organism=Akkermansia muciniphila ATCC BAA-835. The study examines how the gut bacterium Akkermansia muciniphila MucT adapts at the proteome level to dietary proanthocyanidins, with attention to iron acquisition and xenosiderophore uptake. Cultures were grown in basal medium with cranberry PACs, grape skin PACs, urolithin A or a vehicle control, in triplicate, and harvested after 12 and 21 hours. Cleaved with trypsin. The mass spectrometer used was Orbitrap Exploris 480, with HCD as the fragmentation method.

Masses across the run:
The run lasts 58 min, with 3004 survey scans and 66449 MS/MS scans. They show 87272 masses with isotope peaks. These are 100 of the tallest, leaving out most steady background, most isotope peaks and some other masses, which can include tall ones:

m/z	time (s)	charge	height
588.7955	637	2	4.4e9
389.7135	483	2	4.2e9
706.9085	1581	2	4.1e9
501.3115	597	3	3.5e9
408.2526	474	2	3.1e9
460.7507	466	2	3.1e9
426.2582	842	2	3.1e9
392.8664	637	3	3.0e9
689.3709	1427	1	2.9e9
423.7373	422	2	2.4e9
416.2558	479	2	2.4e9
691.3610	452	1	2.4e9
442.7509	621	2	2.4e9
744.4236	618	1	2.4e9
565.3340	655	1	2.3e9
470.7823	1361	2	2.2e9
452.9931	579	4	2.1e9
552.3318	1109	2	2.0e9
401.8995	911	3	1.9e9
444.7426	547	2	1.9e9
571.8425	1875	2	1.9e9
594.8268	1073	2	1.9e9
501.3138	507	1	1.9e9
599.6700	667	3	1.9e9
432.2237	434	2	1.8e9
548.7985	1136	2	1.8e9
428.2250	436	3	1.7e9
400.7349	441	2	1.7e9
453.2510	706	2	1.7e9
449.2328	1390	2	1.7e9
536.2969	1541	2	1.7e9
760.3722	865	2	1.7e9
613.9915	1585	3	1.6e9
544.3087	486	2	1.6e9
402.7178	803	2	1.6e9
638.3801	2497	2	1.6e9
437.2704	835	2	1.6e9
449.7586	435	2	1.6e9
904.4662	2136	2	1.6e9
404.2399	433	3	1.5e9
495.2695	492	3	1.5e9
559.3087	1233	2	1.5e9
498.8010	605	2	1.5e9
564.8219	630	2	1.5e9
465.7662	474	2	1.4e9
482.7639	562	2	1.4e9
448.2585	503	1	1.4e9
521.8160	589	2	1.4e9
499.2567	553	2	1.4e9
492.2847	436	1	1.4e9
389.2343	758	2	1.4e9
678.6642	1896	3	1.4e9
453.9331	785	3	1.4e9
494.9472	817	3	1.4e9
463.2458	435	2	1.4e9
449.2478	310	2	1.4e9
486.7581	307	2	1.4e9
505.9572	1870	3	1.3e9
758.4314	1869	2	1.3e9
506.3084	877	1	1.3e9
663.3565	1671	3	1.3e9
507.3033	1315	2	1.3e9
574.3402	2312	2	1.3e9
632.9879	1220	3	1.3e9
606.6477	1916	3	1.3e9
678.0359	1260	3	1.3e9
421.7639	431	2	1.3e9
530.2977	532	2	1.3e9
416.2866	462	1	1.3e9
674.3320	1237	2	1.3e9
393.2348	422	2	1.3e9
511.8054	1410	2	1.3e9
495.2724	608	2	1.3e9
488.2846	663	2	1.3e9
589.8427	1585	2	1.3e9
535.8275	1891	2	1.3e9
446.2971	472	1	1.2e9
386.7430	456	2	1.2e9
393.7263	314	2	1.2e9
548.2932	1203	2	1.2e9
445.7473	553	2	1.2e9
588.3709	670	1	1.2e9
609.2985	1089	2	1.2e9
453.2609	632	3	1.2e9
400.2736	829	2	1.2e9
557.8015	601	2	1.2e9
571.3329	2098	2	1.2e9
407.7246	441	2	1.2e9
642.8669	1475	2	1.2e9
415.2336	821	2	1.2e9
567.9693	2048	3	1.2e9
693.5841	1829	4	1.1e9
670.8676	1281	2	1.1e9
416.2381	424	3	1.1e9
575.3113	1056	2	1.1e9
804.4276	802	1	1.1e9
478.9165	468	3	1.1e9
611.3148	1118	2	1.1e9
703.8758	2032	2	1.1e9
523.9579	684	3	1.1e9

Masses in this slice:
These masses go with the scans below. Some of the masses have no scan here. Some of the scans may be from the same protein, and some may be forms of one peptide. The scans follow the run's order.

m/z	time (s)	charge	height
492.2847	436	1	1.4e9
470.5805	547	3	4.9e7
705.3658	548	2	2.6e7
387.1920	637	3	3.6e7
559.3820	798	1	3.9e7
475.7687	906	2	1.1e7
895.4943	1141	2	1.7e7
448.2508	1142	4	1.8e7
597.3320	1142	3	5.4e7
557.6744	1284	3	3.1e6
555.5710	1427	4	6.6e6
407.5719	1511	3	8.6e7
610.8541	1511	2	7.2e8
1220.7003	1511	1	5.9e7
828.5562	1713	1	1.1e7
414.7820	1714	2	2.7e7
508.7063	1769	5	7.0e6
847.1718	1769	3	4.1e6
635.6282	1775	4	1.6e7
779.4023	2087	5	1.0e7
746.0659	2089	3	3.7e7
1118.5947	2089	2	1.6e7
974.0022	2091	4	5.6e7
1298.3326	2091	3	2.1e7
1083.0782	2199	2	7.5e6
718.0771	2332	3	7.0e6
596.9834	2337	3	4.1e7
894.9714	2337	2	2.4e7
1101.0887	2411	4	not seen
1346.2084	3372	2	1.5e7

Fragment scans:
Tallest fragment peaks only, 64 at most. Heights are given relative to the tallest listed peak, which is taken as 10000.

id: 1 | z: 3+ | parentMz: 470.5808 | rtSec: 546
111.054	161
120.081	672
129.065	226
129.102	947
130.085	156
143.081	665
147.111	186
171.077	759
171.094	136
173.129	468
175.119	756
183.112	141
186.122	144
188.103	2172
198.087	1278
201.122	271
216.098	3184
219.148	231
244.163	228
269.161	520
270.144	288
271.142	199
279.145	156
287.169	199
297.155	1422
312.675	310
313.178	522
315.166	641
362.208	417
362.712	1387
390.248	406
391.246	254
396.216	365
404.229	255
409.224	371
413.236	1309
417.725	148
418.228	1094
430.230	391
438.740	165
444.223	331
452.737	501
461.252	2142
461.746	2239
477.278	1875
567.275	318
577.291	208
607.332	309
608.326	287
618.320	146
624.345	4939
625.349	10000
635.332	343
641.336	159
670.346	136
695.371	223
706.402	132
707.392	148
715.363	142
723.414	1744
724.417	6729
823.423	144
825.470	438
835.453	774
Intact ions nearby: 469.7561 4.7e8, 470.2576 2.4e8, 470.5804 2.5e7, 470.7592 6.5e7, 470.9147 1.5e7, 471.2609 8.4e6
Possible peptides: {"AGKEETVKSDAFK": "90%"}
Source protein: Elongation factor Ts (tsf, B2UPX5)
Interpreted peaks: y1 (147.111), y3^2 (183.112), y5 (567.275), y6 (695.371), y10^2 (577.291), y11^2 (641.336), b2 (129.065), b7 (715.363), y1-H2O (129.102), y1-NH3 (130.085), b2-H2O (111.054), b3-H2O^2 (120.081)
Apparently also in the isolation window: NTVFSSKR (2+), giving y1 (175.119), b2 (216.098), b3 (315.166), y3 (390.248), y4 (477.278), y5 (624.345), y6 (723.414)

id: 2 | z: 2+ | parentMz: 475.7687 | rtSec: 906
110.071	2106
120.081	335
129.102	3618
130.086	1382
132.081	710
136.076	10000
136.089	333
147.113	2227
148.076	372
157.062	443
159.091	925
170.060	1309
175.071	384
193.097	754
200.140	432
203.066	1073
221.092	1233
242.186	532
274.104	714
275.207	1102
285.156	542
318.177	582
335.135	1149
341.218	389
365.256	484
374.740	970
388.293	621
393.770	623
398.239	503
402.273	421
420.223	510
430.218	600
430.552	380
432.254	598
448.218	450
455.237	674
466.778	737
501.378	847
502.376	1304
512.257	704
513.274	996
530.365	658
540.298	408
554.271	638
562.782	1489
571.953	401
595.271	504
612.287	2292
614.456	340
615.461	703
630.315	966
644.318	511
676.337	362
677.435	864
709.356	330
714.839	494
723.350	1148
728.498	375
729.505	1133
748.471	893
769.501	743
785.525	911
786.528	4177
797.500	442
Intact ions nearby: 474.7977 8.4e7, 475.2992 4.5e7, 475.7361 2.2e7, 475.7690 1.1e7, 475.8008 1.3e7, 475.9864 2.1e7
Possible peptides: {"SDAFKALAK": "99%"}
Source protein: Elongation factor Ts (tsf, B2UPX5)
Interpreted peaks: y1 (147.113), y4 (402.273), y5 (530.365), y6 (677.435), y7 (748.471), y7^2 (374.740), y8^2 (432.254), b2 (203.066), b3 (274.104), y1-H2O (129.102), y1-NH3 (130.086), y2-H2O (200.140), a2 (175.071), immonium F (120.081)
Apparently also in the isolation window: YGNIILKK (2+), giving b2 (221.092), y2 (275.207), b3 (335.135), y3 (388.293), b4 (448.218), y4 (501.378), y5 (614.456), y6 (728.498), y7 (785.525)

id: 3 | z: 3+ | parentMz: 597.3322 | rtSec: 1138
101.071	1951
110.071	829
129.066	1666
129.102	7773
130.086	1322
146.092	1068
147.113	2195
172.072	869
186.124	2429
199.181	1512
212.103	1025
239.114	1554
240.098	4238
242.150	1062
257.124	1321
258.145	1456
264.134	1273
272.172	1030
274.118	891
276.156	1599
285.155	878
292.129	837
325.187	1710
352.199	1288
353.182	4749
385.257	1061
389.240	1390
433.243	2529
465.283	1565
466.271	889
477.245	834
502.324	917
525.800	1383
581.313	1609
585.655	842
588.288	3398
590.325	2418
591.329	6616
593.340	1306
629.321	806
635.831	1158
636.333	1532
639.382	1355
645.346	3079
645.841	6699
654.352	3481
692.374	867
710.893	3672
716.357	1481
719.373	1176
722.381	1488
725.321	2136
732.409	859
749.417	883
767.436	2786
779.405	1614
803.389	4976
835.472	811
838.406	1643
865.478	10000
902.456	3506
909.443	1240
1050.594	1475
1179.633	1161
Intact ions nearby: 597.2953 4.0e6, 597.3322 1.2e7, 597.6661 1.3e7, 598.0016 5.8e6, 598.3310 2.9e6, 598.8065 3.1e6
Possible peptides: {"QQLIQEGKPEHLLEK": "99%"}
Source protein: Elongation factor Ts (tsf, B2UPX5)
Interpreted peaks: y1 (147.113), y2 (276.156), y3 (389.240), y4 (502.324), y5 (639.382), y7 (865.478), y7^2 (433.243), y9 (1050.594), y9^2 (525.800), y10 (1179.633), y10^2 (590.325), y11^2 (654.352), y12^2 (710.893), y13^2 (767.436), b2 (257.124), y1-H2O (129.102), y1-NH3 (130.086), y2-H2O (258.145), y10-H2O^2 (581.313), y11-H2O^2 (645.346), y11-NH3^2 (645.841), b2-H2O (239.114), b2-NH3 (240.098), b3-H2O (352.199), b3-NH3 (353.182), b4-H2O (465.283), b4-NH3 (466.271), b5-H2O (593.340), b6-H2O (722.381), b7-H2O (779.405), b11-H2O^2 (635.831), b12-H2O^2 (692.374), a1 (101.071), parent-H2O^3 (591.329), int GK (186.124), int QL (242.150), int PEHL (477.245), int PEHLLE (719.373), immonium H (110.071), b11-H2O^2 M+1 (636.333)
Apparently also in the isolation window: QYVSSEDIPR (2+), giving y2 (272.172), b2 (292.129), y3 (385.257), y5 (629.321), y6 (716.357), y7 (803.389), y8 (902.456)

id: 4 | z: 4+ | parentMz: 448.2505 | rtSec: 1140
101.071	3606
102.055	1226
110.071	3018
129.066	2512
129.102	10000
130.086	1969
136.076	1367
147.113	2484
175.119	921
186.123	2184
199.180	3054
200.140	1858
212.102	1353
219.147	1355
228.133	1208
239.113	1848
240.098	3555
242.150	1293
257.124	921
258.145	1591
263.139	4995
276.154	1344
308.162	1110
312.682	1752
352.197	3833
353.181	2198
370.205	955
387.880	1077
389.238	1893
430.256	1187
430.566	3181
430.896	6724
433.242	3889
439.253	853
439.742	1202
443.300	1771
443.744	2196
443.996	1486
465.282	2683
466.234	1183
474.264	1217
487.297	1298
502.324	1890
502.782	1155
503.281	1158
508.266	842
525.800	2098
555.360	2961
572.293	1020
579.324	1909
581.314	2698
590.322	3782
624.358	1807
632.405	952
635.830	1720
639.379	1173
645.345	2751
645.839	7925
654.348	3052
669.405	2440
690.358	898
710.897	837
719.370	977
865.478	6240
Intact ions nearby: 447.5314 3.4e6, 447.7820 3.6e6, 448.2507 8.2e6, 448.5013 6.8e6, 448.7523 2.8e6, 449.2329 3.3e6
Same neutral mass as scan 3, at another charge and at about the same time. Recurring here: scan 3's y4, y5, y7, y7^2, y9^2, y10^2, y11^2 and y12^2.
Possible peptides: {"QQLIQEGKPEHLLEK": "99%"}
Source protein: Elongation factor Ts (tsf, B2UPX5)
Interpreted peaks: y1 (147.113), y2 (276.154), y3 (389.238), y4 (502.324), y5 (639.379), y7 (865.478), y7^2 (433.242), y9^2 (525.800), y10^2 (590.322), y11^2 (654.348), y12^2 (710.897), y12^3 (474.264), b2 (257.124), b3 (370.205), y1-H2O (129.102), y1-NH3 (130.086), y2-H2O (258.145), y10-H2O^2 (581.314), y11-H2O^2 (645.345), y11-NH3^2 (645.839), b2-H2O (239.113), b2-NH3 (240.098), b3-H2O (352.197), b3-NH3 (353.181), b4-H2O (465.282), b9-H2O^2 (502.782), b11-H2O^2 (635.830), a1 (101.071), parent-H2O^4 (443.744), parent-NH3^4 (443.996), int GK (186.123), int QL (242.150), int PEHLLE (719.370), immonium E (102.055), immonium H (110.071), b9-H2O^2 M+1 (503.281)

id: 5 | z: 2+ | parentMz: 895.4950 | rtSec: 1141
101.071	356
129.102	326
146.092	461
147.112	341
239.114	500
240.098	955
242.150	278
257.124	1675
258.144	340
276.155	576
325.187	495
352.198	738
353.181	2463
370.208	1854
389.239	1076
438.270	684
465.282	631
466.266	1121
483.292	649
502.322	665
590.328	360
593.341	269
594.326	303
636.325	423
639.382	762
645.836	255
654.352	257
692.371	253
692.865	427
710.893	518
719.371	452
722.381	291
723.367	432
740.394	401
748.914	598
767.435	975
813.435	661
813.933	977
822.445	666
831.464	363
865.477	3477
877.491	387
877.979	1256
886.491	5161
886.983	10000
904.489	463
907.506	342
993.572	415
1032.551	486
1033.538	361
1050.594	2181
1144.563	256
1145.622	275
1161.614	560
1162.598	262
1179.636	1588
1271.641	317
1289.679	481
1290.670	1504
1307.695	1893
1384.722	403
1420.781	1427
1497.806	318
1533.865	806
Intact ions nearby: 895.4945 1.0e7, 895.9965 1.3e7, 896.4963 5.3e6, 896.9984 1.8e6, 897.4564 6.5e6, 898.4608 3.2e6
The same neutral mass as scan 3, at another charge and at about the same time. Shared peaks include that scan's y5, y7, y9, y10, y10^2, y11^2, y12^2 and y13^2.
Possible peptides: {"QQLIQEGKPEHLLEK": "99%"}
Source protein: Elongation factor Ts (tsf, B2UPX5)
Interpreted peaks: y1 (147.112), y2 (276.155), y3 (389.239), y4 (502.322), y5 (639.382), y7 (865.477), y8 (993.572), y9 (1050.594), y10 (1179.636), y10^2 (590.328), y11 (1307.695), y11^2 (654.352), y12 (1420.781), y12^2 (710.893), y13 (1533.865), y13^2 (767.435), y14^2 (831.464), b2 (257.124), b3 (370.208), b4 (483.292), b6 (740.394), b14^2 (822.445), y1-H2O (129.102), y2-H2O (258.144), y11-H2O (1289.679), y11-NH3 (1290.670), y11-NH3^2 (645.836), b2-H2O (239.114), b2-NH3 (240.098), b3-H2O (352.198), b3-NH3 (353.181), b4-H2O (465.282), b4-NH3 (466.266), b5-H2O (593.341), b5-NH3 (594.326), b6-H2O (722.381), b6-NH3 (723.367), b8-H2O (907.506), b11-NH3 (1271.641), b11-NH3^2 (636.325), b12-NH3 (1384.722), b12-H2O^2 (692.371), b12-NH3^2 (692.865), b13-NH3 (1497.806), b13-H2O^2 (748.914), b14-H2O^2 (813.435), b14-NH3^2 (813.933), a1 (101.071), parent-H2O^2 (886.491), parent-NH3^2 (886.983), int QL (242.150), int PEHLLE (719.371)

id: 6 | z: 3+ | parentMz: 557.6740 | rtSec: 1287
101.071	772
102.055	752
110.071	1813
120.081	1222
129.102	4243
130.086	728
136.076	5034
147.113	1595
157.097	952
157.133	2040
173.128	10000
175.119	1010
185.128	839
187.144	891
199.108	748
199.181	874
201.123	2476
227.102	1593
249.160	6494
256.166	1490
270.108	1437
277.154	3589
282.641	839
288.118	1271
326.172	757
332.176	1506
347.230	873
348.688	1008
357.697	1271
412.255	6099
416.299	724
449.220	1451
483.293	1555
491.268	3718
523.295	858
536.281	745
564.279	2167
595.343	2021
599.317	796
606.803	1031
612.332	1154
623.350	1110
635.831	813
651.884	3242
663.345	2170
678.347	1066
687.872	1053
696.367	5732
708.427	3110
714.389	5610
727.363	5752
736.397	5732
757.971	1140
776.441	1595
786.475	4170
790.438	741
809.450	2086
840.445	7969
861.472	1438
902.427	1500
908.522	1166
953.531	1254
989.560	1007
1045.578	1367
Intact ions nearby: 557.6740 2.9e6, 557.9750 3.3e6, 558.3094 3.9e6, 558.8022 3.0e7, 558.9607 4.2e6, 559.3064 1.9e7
Possible peptides: {"VGVLLSIKAGKEETVK": "99%"}
Source protein: Elongation factor Ts (tsf, B2UPX5)
Interpreted peaks: y1 (147.113), y3 (347.230), y7 (790.438), y8 (861.472), y9 (989.560), y11^2 (595.343), y12^2 (651.884), y13^2 (708.427), y14^2 (757.971), y15^2 (786.475), b2 (157.097), b3 (256.166), y1-NH3 (130.086), a2 (129.102), immonium E (102.055)
Apparently also in the isolation window: TVPEVTHVLPHDSLK (3+), giving b2 (201.123), y5 (599.317), y6 (696.367), y7 (809.450), y8 (908.522), y9 (1045.578)

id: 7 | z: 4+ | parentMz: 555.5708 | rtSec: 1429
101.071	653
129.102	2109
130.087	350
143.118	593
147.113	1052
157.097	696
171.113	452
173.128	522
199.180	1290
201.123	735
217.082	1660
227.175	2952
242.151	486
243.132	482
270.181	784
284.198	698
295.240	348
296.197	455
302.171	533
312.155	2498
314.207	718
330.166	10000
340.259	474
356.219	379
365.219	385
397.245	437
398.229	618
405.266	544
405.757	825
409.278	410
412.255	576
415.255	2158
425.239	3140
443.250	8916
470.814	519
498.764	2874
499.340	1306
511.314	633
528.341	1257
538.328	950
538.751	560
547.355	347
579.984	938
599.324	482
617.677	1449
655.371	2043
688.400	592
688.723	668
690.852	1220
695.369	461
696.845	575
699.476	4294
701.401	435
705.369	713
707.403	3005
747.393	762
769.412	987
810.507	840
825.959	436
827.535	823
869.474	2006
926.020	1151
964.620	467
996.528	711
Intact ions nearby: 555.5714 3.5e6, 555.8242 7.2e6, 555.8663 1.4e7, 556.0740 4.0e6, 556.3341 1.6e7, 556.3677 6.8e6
Compared with scan 6, the neutral mass is about 548.25 Da heavier. The peaks in common include scan 6's b2 and y1. Moved by the same mass, divided by the ion's charge: that scan's y11^2 to 869.474 (y16^2 here), y12^2 to 926.020 (y17^2 here).
Possible peptides: {"VGVLLSIKAGKEETVKSDAFK": "99%"}
Source protein: Elongation factor Ts (tsf, B2UPX5)
Interpreted peaks: y1 (147.113), y3 (365.219), y6 (695.369), y13^2 (705.369), y14^2 (769.412), y15^2 (825.959), y16^2 (869.474), y16^3 (579.984), y17^2 (926.020), y17^3 (617.677), y18^3 (655.371), y19^3 (688.400), y20^3 (707.403), b2 (157.097), y1-NH3 (130.087), y13-NH3^2 (696.845), a2 (129.102), int GVL (270.181), int LLS-H2O (296.197), int ETV-H2O (312.155), int LLS (314.207), int ETV (330.166)
Apparently also in the isolation window: LGIQPTKLLK (2+), giving b2 (171.113), b3 (284.198), b4 (412.255), y6 (699.476), y7 (827.535), b9 (964.620)

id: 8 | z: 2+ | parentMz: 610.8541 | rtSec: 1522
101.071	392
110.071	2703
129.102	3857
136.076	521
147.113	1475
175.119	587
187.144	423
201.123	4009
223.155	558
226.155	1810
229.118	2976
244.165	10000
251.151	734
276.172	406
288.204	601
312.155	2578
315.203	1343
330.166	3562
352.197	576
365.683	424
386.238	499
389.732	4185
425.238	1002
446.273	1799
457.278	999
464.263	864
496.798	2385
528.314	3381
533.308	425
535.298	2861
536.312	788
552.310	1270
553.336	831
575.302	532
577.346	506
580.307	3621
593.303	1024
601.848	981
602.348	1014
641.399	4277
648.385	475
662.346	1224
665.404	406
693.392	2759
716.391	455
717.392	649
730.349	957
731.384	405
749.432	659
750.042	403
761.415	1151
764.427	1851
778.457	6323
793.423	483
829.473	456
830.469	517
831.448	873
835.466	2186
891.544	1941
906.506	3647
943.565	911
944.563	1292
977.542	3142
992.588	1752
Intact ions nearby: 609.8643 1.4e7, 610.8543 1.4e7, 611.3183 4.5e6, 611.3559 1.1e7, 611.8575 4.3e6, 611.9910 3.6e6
Possible peptides: {"DLTLHIAAAAPK": "99%"}
Source protein: Elongation factor Ts (tsf, B2UPX5)
Interpreted peaks: y1 (147.113), y2 (244.165), y3 (315.203), y4 (386.238), y5 (457.278), y6 (528.314), y7 (641.399), y8 (778.457), y8^2 (389.732), y9 (891.544), y9^2 (446.273), y10 (992.588), y10^2 (496.798), y11^2 (553.336), b2 (229.118), b3 (330.166), b5 (580.307), b6 (693.392), b7 (764.427), b8 (835.466), b9 (906.506), b10 (977.542), y1-H2O (129.102), y2-H2O (226.155), b3-H2O (312.155), b4-H2O (425.238), a2 (201.123), a5 (552.310), parent-H2O^2 (601.848), int LH-CO (223.155), int LH (251.151), int TLH (352.197), immonium H (110.071), parent-H2O^2 M+1 (602.348)

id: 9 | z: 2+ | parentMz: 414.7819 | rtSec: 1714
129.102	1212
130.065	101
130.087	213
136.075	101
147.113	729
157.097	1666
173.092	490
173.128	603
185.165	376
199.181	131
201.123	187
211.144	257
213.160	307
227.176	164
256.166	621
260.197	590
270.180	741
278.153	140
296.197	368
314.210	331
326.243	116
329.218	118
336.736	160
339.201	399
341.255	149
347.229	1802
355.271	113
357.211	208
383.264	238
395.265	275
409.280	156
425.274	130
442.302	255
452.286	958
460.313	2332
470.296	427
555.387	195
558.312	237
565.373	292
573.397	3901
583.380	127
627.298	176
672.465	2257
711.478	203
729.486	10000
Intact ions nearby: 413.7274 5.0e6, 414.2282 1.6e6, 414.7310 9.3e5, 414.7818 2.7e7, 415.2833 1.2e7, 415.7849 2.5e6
Relative to scan 6, this peptide measures about 842.45 Da lighter. Recurring here: scan 6's b2, b3 and y1. Moved by the same mass, divided by the ion's charge: that scan's y14^2 to 336.736 (y6^2 here).
Possible peptides: {"VGVLLSIK": "99%"}
Source protein: Elongation factor Ts (tsf, B2UPX5)
Interpreted peaks: y1 (147.113), y2 (260.197), y3 (347.229), y4 (460.313), y5 (573.397), y6 (672.465), y6^2 (336.736), y7 (729.486), b2 (157.097), b3 (256.166), y1-NH3 (130.087), y3-H2O (329.218), y4-H2O (442.302), y5-H2O (555.387), y7-H2O (711.478), a2 (129.102), int LS-CO (173.128), int VL-CO (185.165), int LL-CO (199.181), int LS (201.123), int VL (213.160), int LL (227.176), int GVL (270.180), int LLS-H2O (296.197), int LLS (314.210), int VLL (326.243), int GVLL (383.264)

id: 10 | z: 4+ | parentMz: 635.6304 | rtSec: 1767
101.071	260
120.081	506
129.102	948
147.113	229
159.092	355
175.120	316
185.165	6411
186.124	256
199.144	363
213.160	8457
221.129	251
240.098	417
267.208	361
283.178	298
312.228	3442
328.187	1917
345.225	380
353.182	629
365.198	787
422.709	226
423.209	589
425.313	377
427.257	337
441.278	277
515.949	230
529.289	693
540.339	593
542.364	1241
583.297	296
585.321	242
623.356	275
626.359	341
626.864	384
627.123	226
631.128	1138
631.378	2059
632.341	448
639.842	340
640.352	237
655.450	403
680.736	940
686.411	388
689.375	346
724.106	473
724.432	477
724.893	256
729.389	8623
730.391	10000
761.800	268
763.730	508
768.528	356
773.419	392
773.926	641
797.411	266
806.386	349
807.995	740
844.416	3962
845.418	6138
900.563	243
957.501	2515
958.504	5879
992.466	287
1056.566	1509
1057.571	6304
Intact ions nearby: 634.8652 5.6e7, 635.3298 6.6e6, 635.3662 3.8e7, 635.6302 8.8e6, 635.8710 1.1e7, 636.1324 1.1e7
Against scan 3, the neutral mass is about 749.52 Da heavier. The peaks in common include scan 3's y1. Shifted by that mass, divided by the ion's charge: that scan's y7^2 to 807.995 (y14^2 here), y9^2 to 900.563 (y16^2 here).
Possible peptides: {"QQLIQEGKPEHLLEKILPGKLK": "90%"}
Source protein: Elongation factor Ts (tsf, B2UPX5)
Interpreted peaks: y1 (147.113), y5 (542.364), y6 (655.450), y7 (768.528), y14^2 (807.995), y16^2 (900.563), y18^3 (686.411), y19^3 (724.106), y20^3 (761.800), b7 (797.411), y1-H2O (129.102), b2-NH3 (240.098), b3-NH3 (353.182), a1 (101.071), parent-H2O^4 (631.128), parent-NH3^4 (631.378)

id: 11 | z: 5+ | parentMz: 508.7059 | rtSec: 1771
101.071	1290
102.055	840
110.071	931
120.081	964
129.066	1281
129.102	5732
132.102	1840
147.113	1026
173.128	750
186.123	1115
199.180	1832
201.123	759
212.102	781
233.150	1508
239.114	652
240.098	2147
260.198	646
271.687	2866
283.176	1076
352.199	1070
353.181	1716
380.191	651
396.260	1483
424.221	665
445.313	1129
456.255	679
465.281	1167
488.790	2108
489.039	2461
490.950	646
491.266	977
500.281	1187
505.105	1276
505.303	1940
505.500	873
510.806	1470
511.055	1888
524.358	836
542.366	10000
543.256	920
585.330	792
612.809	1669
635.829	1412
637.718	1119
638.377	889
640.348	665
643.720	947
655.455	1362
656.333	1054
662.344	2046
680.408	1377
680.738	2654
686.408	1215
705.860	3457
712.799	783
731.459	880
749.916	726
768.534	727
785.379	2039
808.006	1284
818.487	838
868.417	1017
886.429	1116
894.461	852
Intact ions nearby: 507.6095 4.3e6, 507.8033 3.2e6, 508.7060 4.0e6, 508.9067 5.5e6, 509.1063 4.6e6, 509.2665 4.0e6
Same neutral mass as scan 10, in a different charge state and at about the same time. Recurring here: that scan's y1, y5, y6, y7, y14^2 and y18^3.
Possible peptides: {"QQLIQEGKPEHLLEKILPGKLK": "90%"}
Source protein: Elongation factor Ts (tsf, B2UPX5)
Interpreted peaks: y1 (147.113), y2 (260.198), y4 (445.313), y5 (542.366), y5^2 (271.687), y6 (655.455), y7 (768.534), y14^2 (808.006), y17^3 (643.720), y18^3 (686.408), y1-H2O (129.102), b2-H2O (239.114), b2-NH3 (240.098), b3-H2O (352.199), b3-NH3 (353.181), b4-H2O (465.281), b11-H2O^2 (635.829), a1 (101.071), parent-H2O^5 (505.105), parent-NH3^5 (505.303), int GKP (283.176), int EHL (380.191), int LPGK (396.260), immonium E (102.055), immonium H (110.071), parent-NH3^5 M+1 (505.500)

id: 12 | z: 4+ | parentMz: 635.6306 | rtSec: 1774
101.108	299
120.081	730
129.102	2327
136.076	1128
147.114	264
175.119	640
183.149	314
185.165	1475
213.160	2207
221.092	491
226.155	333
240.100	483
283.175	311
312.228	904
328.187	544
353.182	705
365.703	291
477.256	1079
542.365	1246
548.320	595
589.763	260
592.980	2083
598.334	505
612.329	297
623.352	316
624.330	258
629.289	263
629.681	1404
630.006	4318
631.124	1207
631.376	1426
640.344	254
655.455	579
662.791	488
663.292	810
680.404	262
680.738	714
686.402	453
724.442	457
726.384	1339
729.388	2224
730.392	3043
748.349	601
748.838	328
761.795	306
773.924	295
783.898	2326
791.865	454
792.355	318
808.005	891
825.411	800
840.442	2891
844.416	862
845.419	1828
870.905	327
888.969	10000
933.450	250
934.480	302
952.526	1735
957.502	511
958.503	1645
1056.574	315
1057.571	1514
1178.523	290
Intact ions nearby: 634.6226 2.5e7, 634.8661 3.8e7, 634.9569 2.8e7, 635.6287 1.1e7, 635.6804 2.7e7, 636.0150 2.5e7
The same neutral mass as scan 11, in a different charge state and at about the same time. The peaks in common include that scan's y1, y5, y6, y14^2 and y18^3.
Possible peptides: {"QQLIQEGKPEHLLEKILPGKLK": "90%"}
Source protein: Elongation factor Ts (tsf, B2UPX5)
Interpreted peaks: y1 (147.114), y5 (542.365), y6 (655.455), y14^2 (808.005), y18^3 (686.402), y20^3 (761.795), y1-H2O (129.102), b2-NH3 (240.100), b3-NH3 (353.182), parent-H2O^4 (631.124), parent-NH3^4 (631.376), immonium K (101.108)

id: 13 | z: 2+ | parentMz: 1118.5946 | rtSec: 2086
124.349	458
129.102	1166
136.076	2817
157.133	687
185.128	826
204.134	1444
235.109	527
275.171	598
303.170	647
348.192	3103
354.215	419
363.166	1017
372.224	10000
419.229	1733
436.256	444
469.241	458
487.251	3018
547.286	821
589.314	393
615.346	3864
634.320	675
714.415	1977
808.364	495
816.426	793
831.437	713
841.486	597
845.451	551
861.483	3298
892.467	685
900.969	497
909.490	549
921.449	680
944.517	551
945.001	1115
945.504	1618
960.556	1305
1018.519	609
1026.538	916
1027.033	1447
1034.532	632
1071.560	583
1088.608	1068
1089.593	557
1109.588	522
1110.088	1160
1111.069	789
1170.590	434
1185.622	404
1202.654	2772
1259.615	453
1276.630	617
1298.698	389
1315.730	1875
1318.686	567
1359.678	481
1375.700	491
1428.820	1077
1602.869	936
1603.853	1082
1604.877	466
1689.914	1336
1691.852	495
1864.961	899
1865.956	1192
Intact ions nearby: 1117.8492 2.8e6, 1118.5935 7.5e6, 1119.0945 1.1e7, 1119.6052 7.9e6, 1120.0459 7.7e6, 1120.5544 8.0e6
Possible peptides: {"ALYAQSC[+71.0371]LLNQVFVKDPAGK": "90%"}
Source protein: Elongation factor Ts (tsf, B2UPX5)
Interpreted peaks: y2 (204.134), y3 (275.171), y4 (372.224), y5 (487.251), y6 (615.346), y7 (714.415), y8 (861.483), y9 (960.556), y10 (1088.608), y11 (1202.654), y12 (1315.730), y13 (1428.820), y14 (1602.869), y15^2 (845.451), y16^2 (909.490), y17^2 (945.001), y18^2 (1026.538), b2 (185.128), b3 (348.192), b4 (419.229), b5 (547.286), b6 (634.320), b7 (808.364), b8 (921.449), b9 (1034.532), b11 (1276.630), b12 (1375.700), b16 (1864.961), y1-H2O (129.102), y4-H2O (354.215), y5-H2O (469.241), y11-NH3 (1185.622), y12-NH3 (1298.698), y16-NH3^2 (900.969), b11-NH3 (1259.615), a2 (157.133), parent-H2O^2 (1109.588), parent-NH3^2 (1110.088), int YA (235.109), int YAQ (363.166), immonium Y (136.076), y17^2 M+1 (945.504), y18^2 M+1 (1027.033), b16 M+1 (1865.956)

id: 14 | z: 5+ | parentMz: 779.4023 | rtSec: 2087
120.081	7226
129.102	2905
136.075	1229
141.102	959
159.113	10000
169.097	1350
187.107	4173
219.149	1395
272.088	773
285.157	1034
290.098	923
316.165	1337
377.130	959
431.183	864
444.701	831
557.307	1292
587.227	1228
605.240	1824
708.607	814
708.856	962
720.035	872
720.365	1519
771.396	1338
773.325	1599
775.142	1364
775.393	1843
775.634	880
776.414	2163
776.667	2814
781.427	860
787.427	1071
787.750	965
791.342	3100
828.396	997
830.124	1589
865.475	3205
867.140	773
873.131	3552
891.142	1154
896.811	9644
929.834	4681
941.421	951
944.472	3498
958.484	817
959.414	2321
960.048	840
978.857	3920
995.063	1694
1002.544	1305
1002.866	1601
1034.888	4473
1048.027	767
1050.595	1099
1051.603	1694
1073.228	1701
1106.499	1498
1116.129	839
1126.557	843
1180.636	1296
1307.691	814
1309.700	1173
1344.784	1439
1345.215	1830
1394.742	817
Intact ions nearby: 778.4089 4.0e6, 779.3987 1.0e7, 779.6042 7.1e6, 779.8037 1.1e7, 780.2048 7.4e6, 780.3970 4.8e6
Compared with scan 5, this peptide measures about 2103.00 Da heavier. The peaks in common include that scan's y7, y9 and y11.
Possible peptides: {"SVSSDSLDPAFVAEEQEIAKQQLIQEGKPEHLLEK": "90%"}
Source protein: Elongation factor Ts (tsf, B2UPX5)
Interpreted peaks: y7 (865.475), y9 (1050.595), y11 (1307.691), y17^2 (995.063), y18^2 (1051.603), y19^2 (1116.129), y21^3 (830.124), y22^3 (873.131), y23^3 (896.811), y24^3 (929.834), y25^3 (978.857), y26^3 (1002.544), y27^3 (1034.888), y28^3 (1073.228), b2 (187.107), b8 (791.342), b11 (1106.499), y1-H2O (129.102), b2-H2O (169.097), b8-H2O (773.325), b10-H2O (941.421), a2 (159.113), int SSD-H2O (272.088), int SSD (290.098), int PAF (316.165), int SSDS (377.130), immonium F (120.081)

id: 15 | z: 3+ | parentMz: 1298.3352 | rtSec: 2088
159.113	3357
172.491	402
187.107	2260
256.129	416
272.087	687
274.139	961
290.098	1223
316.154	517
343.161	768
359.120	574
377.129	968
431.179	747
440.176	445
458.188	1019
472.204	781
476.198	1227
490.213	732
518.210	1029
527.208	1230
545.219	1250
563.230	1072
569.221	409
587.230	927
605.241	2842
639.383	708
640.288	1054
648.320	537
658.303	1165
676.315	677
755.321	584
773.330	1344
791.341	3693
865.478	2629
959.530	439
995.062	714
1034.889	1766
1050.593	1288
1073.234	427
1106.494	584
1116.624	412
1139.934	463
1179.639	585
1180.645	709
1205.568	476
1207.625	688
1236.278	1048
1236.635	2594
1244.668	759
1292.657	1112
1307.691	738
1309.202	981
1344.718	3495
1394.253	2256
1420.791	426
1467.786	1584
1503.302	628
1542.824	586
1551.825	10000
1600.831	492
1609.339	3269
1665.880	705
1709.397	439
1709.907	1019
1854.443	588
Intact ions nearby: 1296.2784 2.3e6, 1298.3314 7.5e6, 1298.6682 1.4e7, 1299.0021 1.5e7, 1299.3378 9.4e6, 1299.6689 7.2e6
The same neutral mass as scan 14, at another charge and at about the same time. Recurring here: that scan's b2, b8, b11, y7, y9, y11 and y17^2.
Possible peptides: {"SVSSDSLDPAFVAEEQEIAKQQLIQEGKPEHLLEK": "99%"}
Source protein: Elongation factor Ts (tsf, B2UPX5)
Interpreted peaks: y5 (639.383), y7 (865.478), y9 (1050.593), y10 (1179.639), y11 (1307.691), y12 (1420.791), y17^2 (995.062), y21^2 (1244.668), y22^2 (1309.202), y23^2 (1344.718), y24^2 (1394.253), y25^2 (1467.786), y26^2 (1503.302), y27^2 (1551.825), y28^2 (1609.339), y29^2 (1665.880), y30^2 (1709.397), b2 (187.107), b3 (274.139), b5 (476.198), b6 (563.230), b7 (676.315), b8 (791.341), b11 (1106.494), b12 (1205.568), y27-H2O^2 (1542.824), y28-NH3^2 (1600.831), b3-H2O (256.129), b4-H2O (343.161), b5-H2O (458.188), b6-H2O (545.219), b7-H2O (658.303), b8-H2O (773.330), a2 (159.113), a7 (648.320), parent-NH3^3 (1292.657), int SSD-H2O (272.087), int SSD (290.098), int SSDS (377.129), int DSLD (431.179), y10 M+1 (1180.645), y30^2 M+1 (1709.907)

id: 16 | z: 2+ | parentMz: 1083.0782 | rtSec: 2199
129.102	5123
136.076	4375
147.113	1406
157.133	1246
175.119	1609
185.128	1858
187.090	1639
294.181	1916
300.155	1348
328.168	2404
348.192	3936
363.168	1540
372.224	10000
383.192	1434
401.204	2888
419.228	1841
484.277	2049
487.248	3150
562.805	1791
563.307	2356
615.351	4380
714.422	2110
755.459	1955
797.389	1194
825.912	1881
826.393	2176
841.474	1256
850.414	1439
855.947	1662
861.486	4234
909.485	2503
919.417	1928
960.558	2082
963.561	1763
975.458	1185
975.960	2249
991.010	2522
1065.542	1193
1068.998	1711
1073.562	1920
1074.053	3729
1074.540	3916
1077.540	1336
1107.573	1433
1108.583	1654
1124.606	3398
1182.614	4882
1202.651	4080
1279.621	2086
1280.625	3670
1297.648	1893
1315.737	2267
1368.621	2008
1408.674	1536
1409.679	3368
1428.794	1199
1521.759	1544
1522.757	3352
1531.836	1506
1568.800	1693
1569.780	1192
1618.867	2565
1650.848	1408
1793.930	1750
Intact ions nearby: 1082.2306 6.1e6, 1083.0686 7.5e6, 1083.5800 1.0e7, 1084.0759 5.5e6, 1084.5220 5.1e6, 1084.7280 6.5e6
Relative to scan 13, the neutral mass is about 71.03 Da lighter. The peaks in common include scan 13's y4, y5, y6, y7, y8, y9, y11 and y12. Shifted by that mass, divided by the ion's charge: scan 13's b8 to 850.414, b16 to 1793.930, y14 to 1531.836, y17^2 to 909.485, y18^2 to 991.010.
Possible peptides: {"ALYAQSCLLNQVFVKDPAGK": "99%"}
Source protein: Elongation factor Ts (tsf, B2UPX5)
Interpreted peaks: y1 (147.113), y4 (372.224), y5 (487.248), y6 (615.351), y7 (714.422), y8 (861.486), y9 (960.558), y11 (1202.651), y12 (1315.737), y14 (1531.836), y15 (1618.867), y17^2 (909.485), y18^2 (991.010), b2 (185.128), b3 (348.192), b4 (419.228), b8 (850.414), b10 (1077.540), b16 (1793.930), y1-H2O (129.102), a2 (157.133), int YAQ (363.168), immonium Y (136.076)
Apparently also in the isolation window: AIDTLKLEGDEATGAQIVYR (2+), giving y1 (175.119), b3 (300.155), b4 (401.204), y10 (1107.573), y12 (1279.621), y13 (1408.674), y14 (1521.759)

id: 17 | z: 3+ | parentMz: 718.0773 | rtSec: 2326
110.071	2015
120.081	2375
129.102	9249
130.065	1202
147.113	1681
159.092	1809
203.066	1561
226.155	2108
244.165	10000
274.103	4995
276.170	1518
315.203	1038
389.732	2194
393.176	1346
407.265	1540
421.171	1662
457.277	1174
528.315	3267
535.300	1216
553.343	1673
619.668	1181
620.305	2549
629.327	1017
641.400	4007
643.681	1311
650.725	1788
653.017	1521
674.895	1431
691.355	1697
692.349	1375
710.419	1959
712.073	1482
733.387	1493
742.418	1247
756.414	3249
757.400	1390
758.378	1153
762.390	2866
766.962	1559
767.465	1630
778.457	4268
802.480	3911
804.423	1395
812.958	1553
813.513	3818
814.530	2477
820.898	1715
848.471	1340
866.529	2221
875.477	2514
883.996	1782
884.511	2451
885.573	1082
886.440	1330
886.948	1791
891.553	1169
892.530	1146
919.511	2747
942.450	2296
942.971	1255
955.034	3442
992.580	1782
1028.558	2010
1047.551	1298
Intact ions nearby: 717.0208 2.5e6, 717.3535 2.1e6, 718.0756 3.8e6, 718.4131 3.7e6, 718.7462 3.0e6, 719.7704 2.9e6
Against scan 8, this peptide measures about 931.52 Da heavier. Shared peaks include that scan's y3, y5, y6, y7, y8, y8^2, y10 and y11^2.
Possible peptides: {"SDAFKALAKDLTLHIAAAAPK": "99%"}
Source protein: Elongation factor Ts (tsf, B2UPX5)
Interpreted peaks: y1 (147.113), y2 (244.165), y3 (315.203), y5 (457.277), y6 (528.315), y7 (641.400), y8 (778.457), y8^2 (389.732), y10 (992.580), y11^2 (553.343), y13^2 (674.895), y14^2 (710.419), y15^2 (766.962), y16^2 (802.480), y17^2 (866.529), y19^3 (650.725), b2 (203.066), b3 (274.103), b4 (421.171), b6 (620.305), b7 (733.387), b8 (804.423), b10 (1047.551), b14^2 (756.414), b15^2 (812.958), b16^2 (848.471), b17^2 (883.996), b18^2 (919.511), b19^2 (955.034), y1-H2O (129.102), y2-H2O (226.155), b17-NH3^2 (875.477), a4 (393.176), parent-H2O^3 (712.073), int FK (276.170), immonium H (110.071), immonium F (120.081), y15^2 M+1 (767.465)

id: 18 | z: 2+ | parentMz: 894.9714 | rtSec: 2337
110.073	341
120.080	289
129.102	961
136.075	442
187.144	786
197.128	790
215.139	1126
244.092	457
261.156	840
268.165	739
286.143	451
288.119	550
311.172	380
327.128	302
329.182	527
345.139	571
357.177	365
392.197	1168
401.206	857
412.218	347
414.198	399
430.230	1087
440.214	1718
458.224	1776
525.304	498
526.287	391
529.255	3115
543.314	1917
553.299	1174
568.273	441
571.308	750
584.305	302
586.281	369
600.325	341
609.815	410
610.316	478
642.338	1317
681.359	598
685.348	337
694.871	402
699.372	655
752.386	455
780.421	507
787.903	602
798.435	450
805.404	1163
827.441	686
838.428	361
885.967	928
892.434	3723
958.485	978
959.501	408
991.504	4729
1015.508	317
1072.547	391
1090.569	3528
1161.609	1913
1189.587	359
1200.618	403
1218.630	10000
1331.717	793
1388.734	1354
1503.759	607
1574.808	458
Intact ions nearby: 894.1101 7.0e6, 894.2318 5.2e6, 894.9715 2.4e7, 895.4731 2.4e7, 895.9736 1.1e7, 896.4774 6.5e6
Possible peptides: {"LTADGIGAVVSYIHMGGK": "99%"}
Source protein: Elongation factor Ts (tsf, B2UPX5)
Interpreted peaks: y3 (261.156), y4 (392.197), y5 (529.255), y6 (642.338), y7 (805.404), y8 (892.434), y9 (991.504), y10 (1090.569), y11 (1161.609), y12 (1218.630), y12^2 (609.815), y13 (1331.717), y14 (1388.734), y14^2 (694.871), y15 (1503.759), y15^2 (752.386), y16 (1574.808), y16^2 (787.903), y17^2 (838.428), b2 (215.139), b4 (401.206), b5 (458.224), b6 (571.308), b8 (699.372), b9 (798.435), y1-H2O (129.102), y12-H2O (1200.618), b2-H2O (197.128), b3-H2O (268.165), b5-H2O (440.214), b6-H2O (553.299), b7-H2O (610.316), b8-H2O (681.359), b9-H2O (780.421), a2 (187.144), a5 (430.230), a6 (543.314), parent-H2O^2 (885.967), int ADG (244.092), int TAD (288.119), int TADG (345.139), int ADGI (357.177), immonium H (110.073), immonium Y (136.075)

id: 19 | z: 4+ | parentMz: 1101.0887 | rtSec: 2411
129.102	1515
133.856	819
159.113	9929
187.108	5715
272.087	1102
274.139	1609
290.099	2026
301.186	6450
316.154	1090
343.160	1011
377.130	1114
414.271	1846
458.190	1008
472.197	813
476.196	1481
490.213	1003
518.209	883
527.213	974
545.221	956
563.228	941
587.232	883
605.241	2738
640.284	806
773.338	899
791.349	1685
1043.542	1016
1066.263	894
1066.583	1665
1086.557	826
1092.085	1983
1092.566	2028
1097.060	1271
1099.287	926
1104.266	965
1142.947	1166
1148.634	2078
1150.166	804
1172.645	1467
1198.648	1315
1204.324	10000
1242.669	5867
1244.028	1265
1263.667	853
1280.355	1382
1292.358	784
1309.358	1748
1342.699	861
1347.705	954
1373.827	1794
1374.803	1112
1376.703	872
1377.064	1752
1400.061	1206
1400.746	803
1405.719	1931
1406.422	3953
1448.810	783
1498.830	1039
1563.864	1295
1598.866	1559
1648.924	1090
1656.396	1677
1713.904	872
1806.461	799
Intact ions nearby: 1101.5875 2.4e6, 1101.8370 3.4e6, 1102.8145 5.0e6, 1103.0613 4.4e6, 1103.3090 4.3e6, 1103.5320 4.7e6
Against scan 15, the neutral mass is about 508.34 Da heavier. The peaks in common include scan 15's b2, b3, b5, b6 and b8. Moved by the same mass, divided by the ion's charge: scan 15's y7 to 1373.827 (y12 here), y21^2 to 1498.830 (y26^2 here), y23^2 to 1598.866 (y28^2 here).
Possible peptides: {"SVSSDSLDPAFVAEEQEIAKQQLIQEGKPEHLLEKILPGK": "90%"}
Source protein: Elongation factor Ts (tsf, B2UPX5)
Interpreted peaks: y3 (301.186), y4 (414.271), y12 (1373.827), y26^2 (1498.830), y28^2 (1598.866), y28^3 (1066.263), y29^3 (1099.287), y32^3 (1204.324), y33^3 (1242.669), y34^3 (1280.355), y35^3 (1309.358), y36^3 (1347.705), y38^3 (1405.719), b2 (187.108), b3 (274.139), b5 (476.196), b6 (563.228), b8 (791.349), b38^3 (1400.061), y1-H2O (129.102), b4-H2O (343.160), b5-H2O (458.190), b6-H2O (545.221), b8-H2O (773.338), a2 (159.113), int SSD-H2O (272.087), int SSD (290.099), int SSDS (377.130)

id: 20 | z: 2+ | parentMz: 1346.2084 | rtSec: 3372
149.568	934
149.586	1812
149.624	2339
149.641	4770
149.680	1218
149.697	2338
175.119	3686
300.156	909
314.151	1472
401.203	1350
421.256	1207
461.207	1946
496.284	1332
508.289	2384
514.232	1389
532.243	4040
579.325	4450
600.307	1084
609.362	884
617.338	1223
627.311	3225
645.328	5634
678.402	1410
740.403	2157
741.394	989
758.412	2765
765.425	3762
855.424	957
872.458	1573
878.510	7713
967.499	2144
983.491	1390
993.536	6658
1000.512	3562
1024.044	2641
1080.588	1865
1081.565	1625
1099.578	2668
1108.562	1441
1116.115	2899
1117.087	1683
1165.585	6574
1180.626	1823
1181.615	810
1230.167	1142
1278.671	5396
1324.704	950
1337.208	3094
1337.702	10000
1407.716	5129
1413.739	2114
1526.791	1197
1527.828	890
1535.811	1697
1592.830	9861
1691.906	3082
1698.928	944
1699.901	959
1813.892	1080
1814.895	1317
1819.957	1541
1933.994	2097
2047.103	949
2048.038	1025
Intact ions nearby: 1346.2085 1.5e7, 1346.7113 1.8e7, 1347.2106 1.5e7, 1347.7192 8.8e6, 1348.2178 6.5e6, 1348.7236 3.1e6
Possible peptides: {"MTVEALLNQVGKELGDDISVASFVR": "99%"}
Source protein: Elongation factor Ts (tsf, B2UPX5)
Interpreted peaks: y1 (175.119), y3 (421.256), y4 (508.289), y5 (579.325), y7 (765.425), y8 (878.510), y9 (993.536), y10 (1108.562), y11 (1165.585), y12 (1278.671), y13 (1407.716), y14 (1535.811), y15 (1592.830), y16 (1691.906), y17 (1819.957), y18 (1933.994), y18^2 (967.499), y19^2 (1024.044), y20^2 (1080.588), y21^2 (1116.115), y22^2 (1180.626), y23^2 (1230.167), b4 (461.207), b5 (532.243), b6 (645.328), b7 (758.412), b8 (872.458), b9 (1000.512), b10 (1099.578), b13 (1413.739), b17 (1813.892), b3-H2O (314.151), b5-H2O (514.232), b6-H2O (627.311), b7-H2O (740.403), b8-NH3 (855.424), b9-NH3 (983.491), b10-H2O (1081.565), a6 (617.338), parent-H2O^2 (1337.208), parent-NH3^2 (1337.702), int VEA (300.156), int TVEA (401.203), b17 M+1 (1814.895)

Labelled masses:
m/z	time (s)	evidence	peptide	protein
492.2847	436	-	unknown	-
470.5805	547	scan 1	AGKEETVKSDAFK	tsf
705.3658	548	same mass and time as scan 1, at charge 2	AGKEETVKSDAFK	tsf
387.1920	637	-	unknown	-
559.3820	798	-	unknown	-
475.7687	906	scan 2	SDAFKALAK	tsf
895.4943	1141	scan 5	QQLIQEGKPEHLLEK	tsf
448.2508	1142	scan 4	QQLIQEGKPEHLLEK	tsf
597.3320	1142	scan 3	QQLIQEGKPEHLLEK	tsf
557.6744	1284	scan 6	VGVLLSIKAGKEETVK	tsf
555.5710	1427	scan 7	VGVLLSIKAGKEETVKSDAFK	tsf
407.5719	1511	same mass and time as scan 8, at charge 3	DLTLHIAAAAPK	tsf
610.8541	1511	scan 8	DLTLHIAAAAPK	tsf
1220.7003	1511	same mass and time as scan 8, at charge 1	DLTLHIAAAAPK	tsf
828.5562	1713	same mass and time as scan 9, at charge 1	VGVLLSIK	tsf
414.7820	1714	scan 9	VGVLLSIK	tsf
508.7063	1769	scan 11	QQLIQEGKPEHLLEKILPGKLK	tsf
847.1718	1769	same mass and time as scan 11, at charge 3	QQLIQEGKPEHLLEKILPGKLK	tsf
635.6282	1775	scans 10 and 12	QQLIQEGKPEHLLEKILPGKLK	tsf
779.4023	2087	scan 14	SVSSDSLDPAFVAEEQEIAKQQLIQEGKPEHLLEK	tsf
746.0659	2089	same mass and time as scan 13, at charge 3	ALYAQSC[+71.0371]LLNQVFVKDPAGK	tsf
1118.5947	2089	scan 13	ALYAQSC[+71.0371]LLNQVFVKDPAGK	tsf
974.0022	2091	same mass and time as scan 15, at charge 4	SVSSDSLDPAFVAEEQEIAKQQLIQEGKPEHLLEK	tsf
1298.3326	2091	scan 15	SVSSDSLDPAFVAEEQEIAKQQLIQEGKPEHLLEK	tsf
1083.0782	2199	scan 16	ALYAQSCLLNQVFVKDPAGK	tsf
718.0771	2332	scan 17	SDAFKALAKDLTLHIAAAAPK	tsf
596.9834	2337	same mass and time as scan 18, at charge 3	LTADGIGAVVSYIHMGGK	tsf
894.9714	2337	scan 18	LTADGIGAVVSYIHMGGK	tsf
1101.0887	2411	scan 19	SVSSDSLDPAFVAEEQEIAKQQLIQEGKPEHLLEKILPGK	tsf
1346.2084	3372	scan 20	MTVEALLNQVGKELGDDISVASFVR	tsf

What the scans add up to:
- Scans 1, 2, 3, 4, 5, 6, 7, 8, 9, 10, 11, 12, 13, 14, 15, 16, 17, 18, 19 and 20: 14 peptides of Elongation factor Ts (tsf, B2UPX5). These scans cover residues 146-287 of its 292 residues.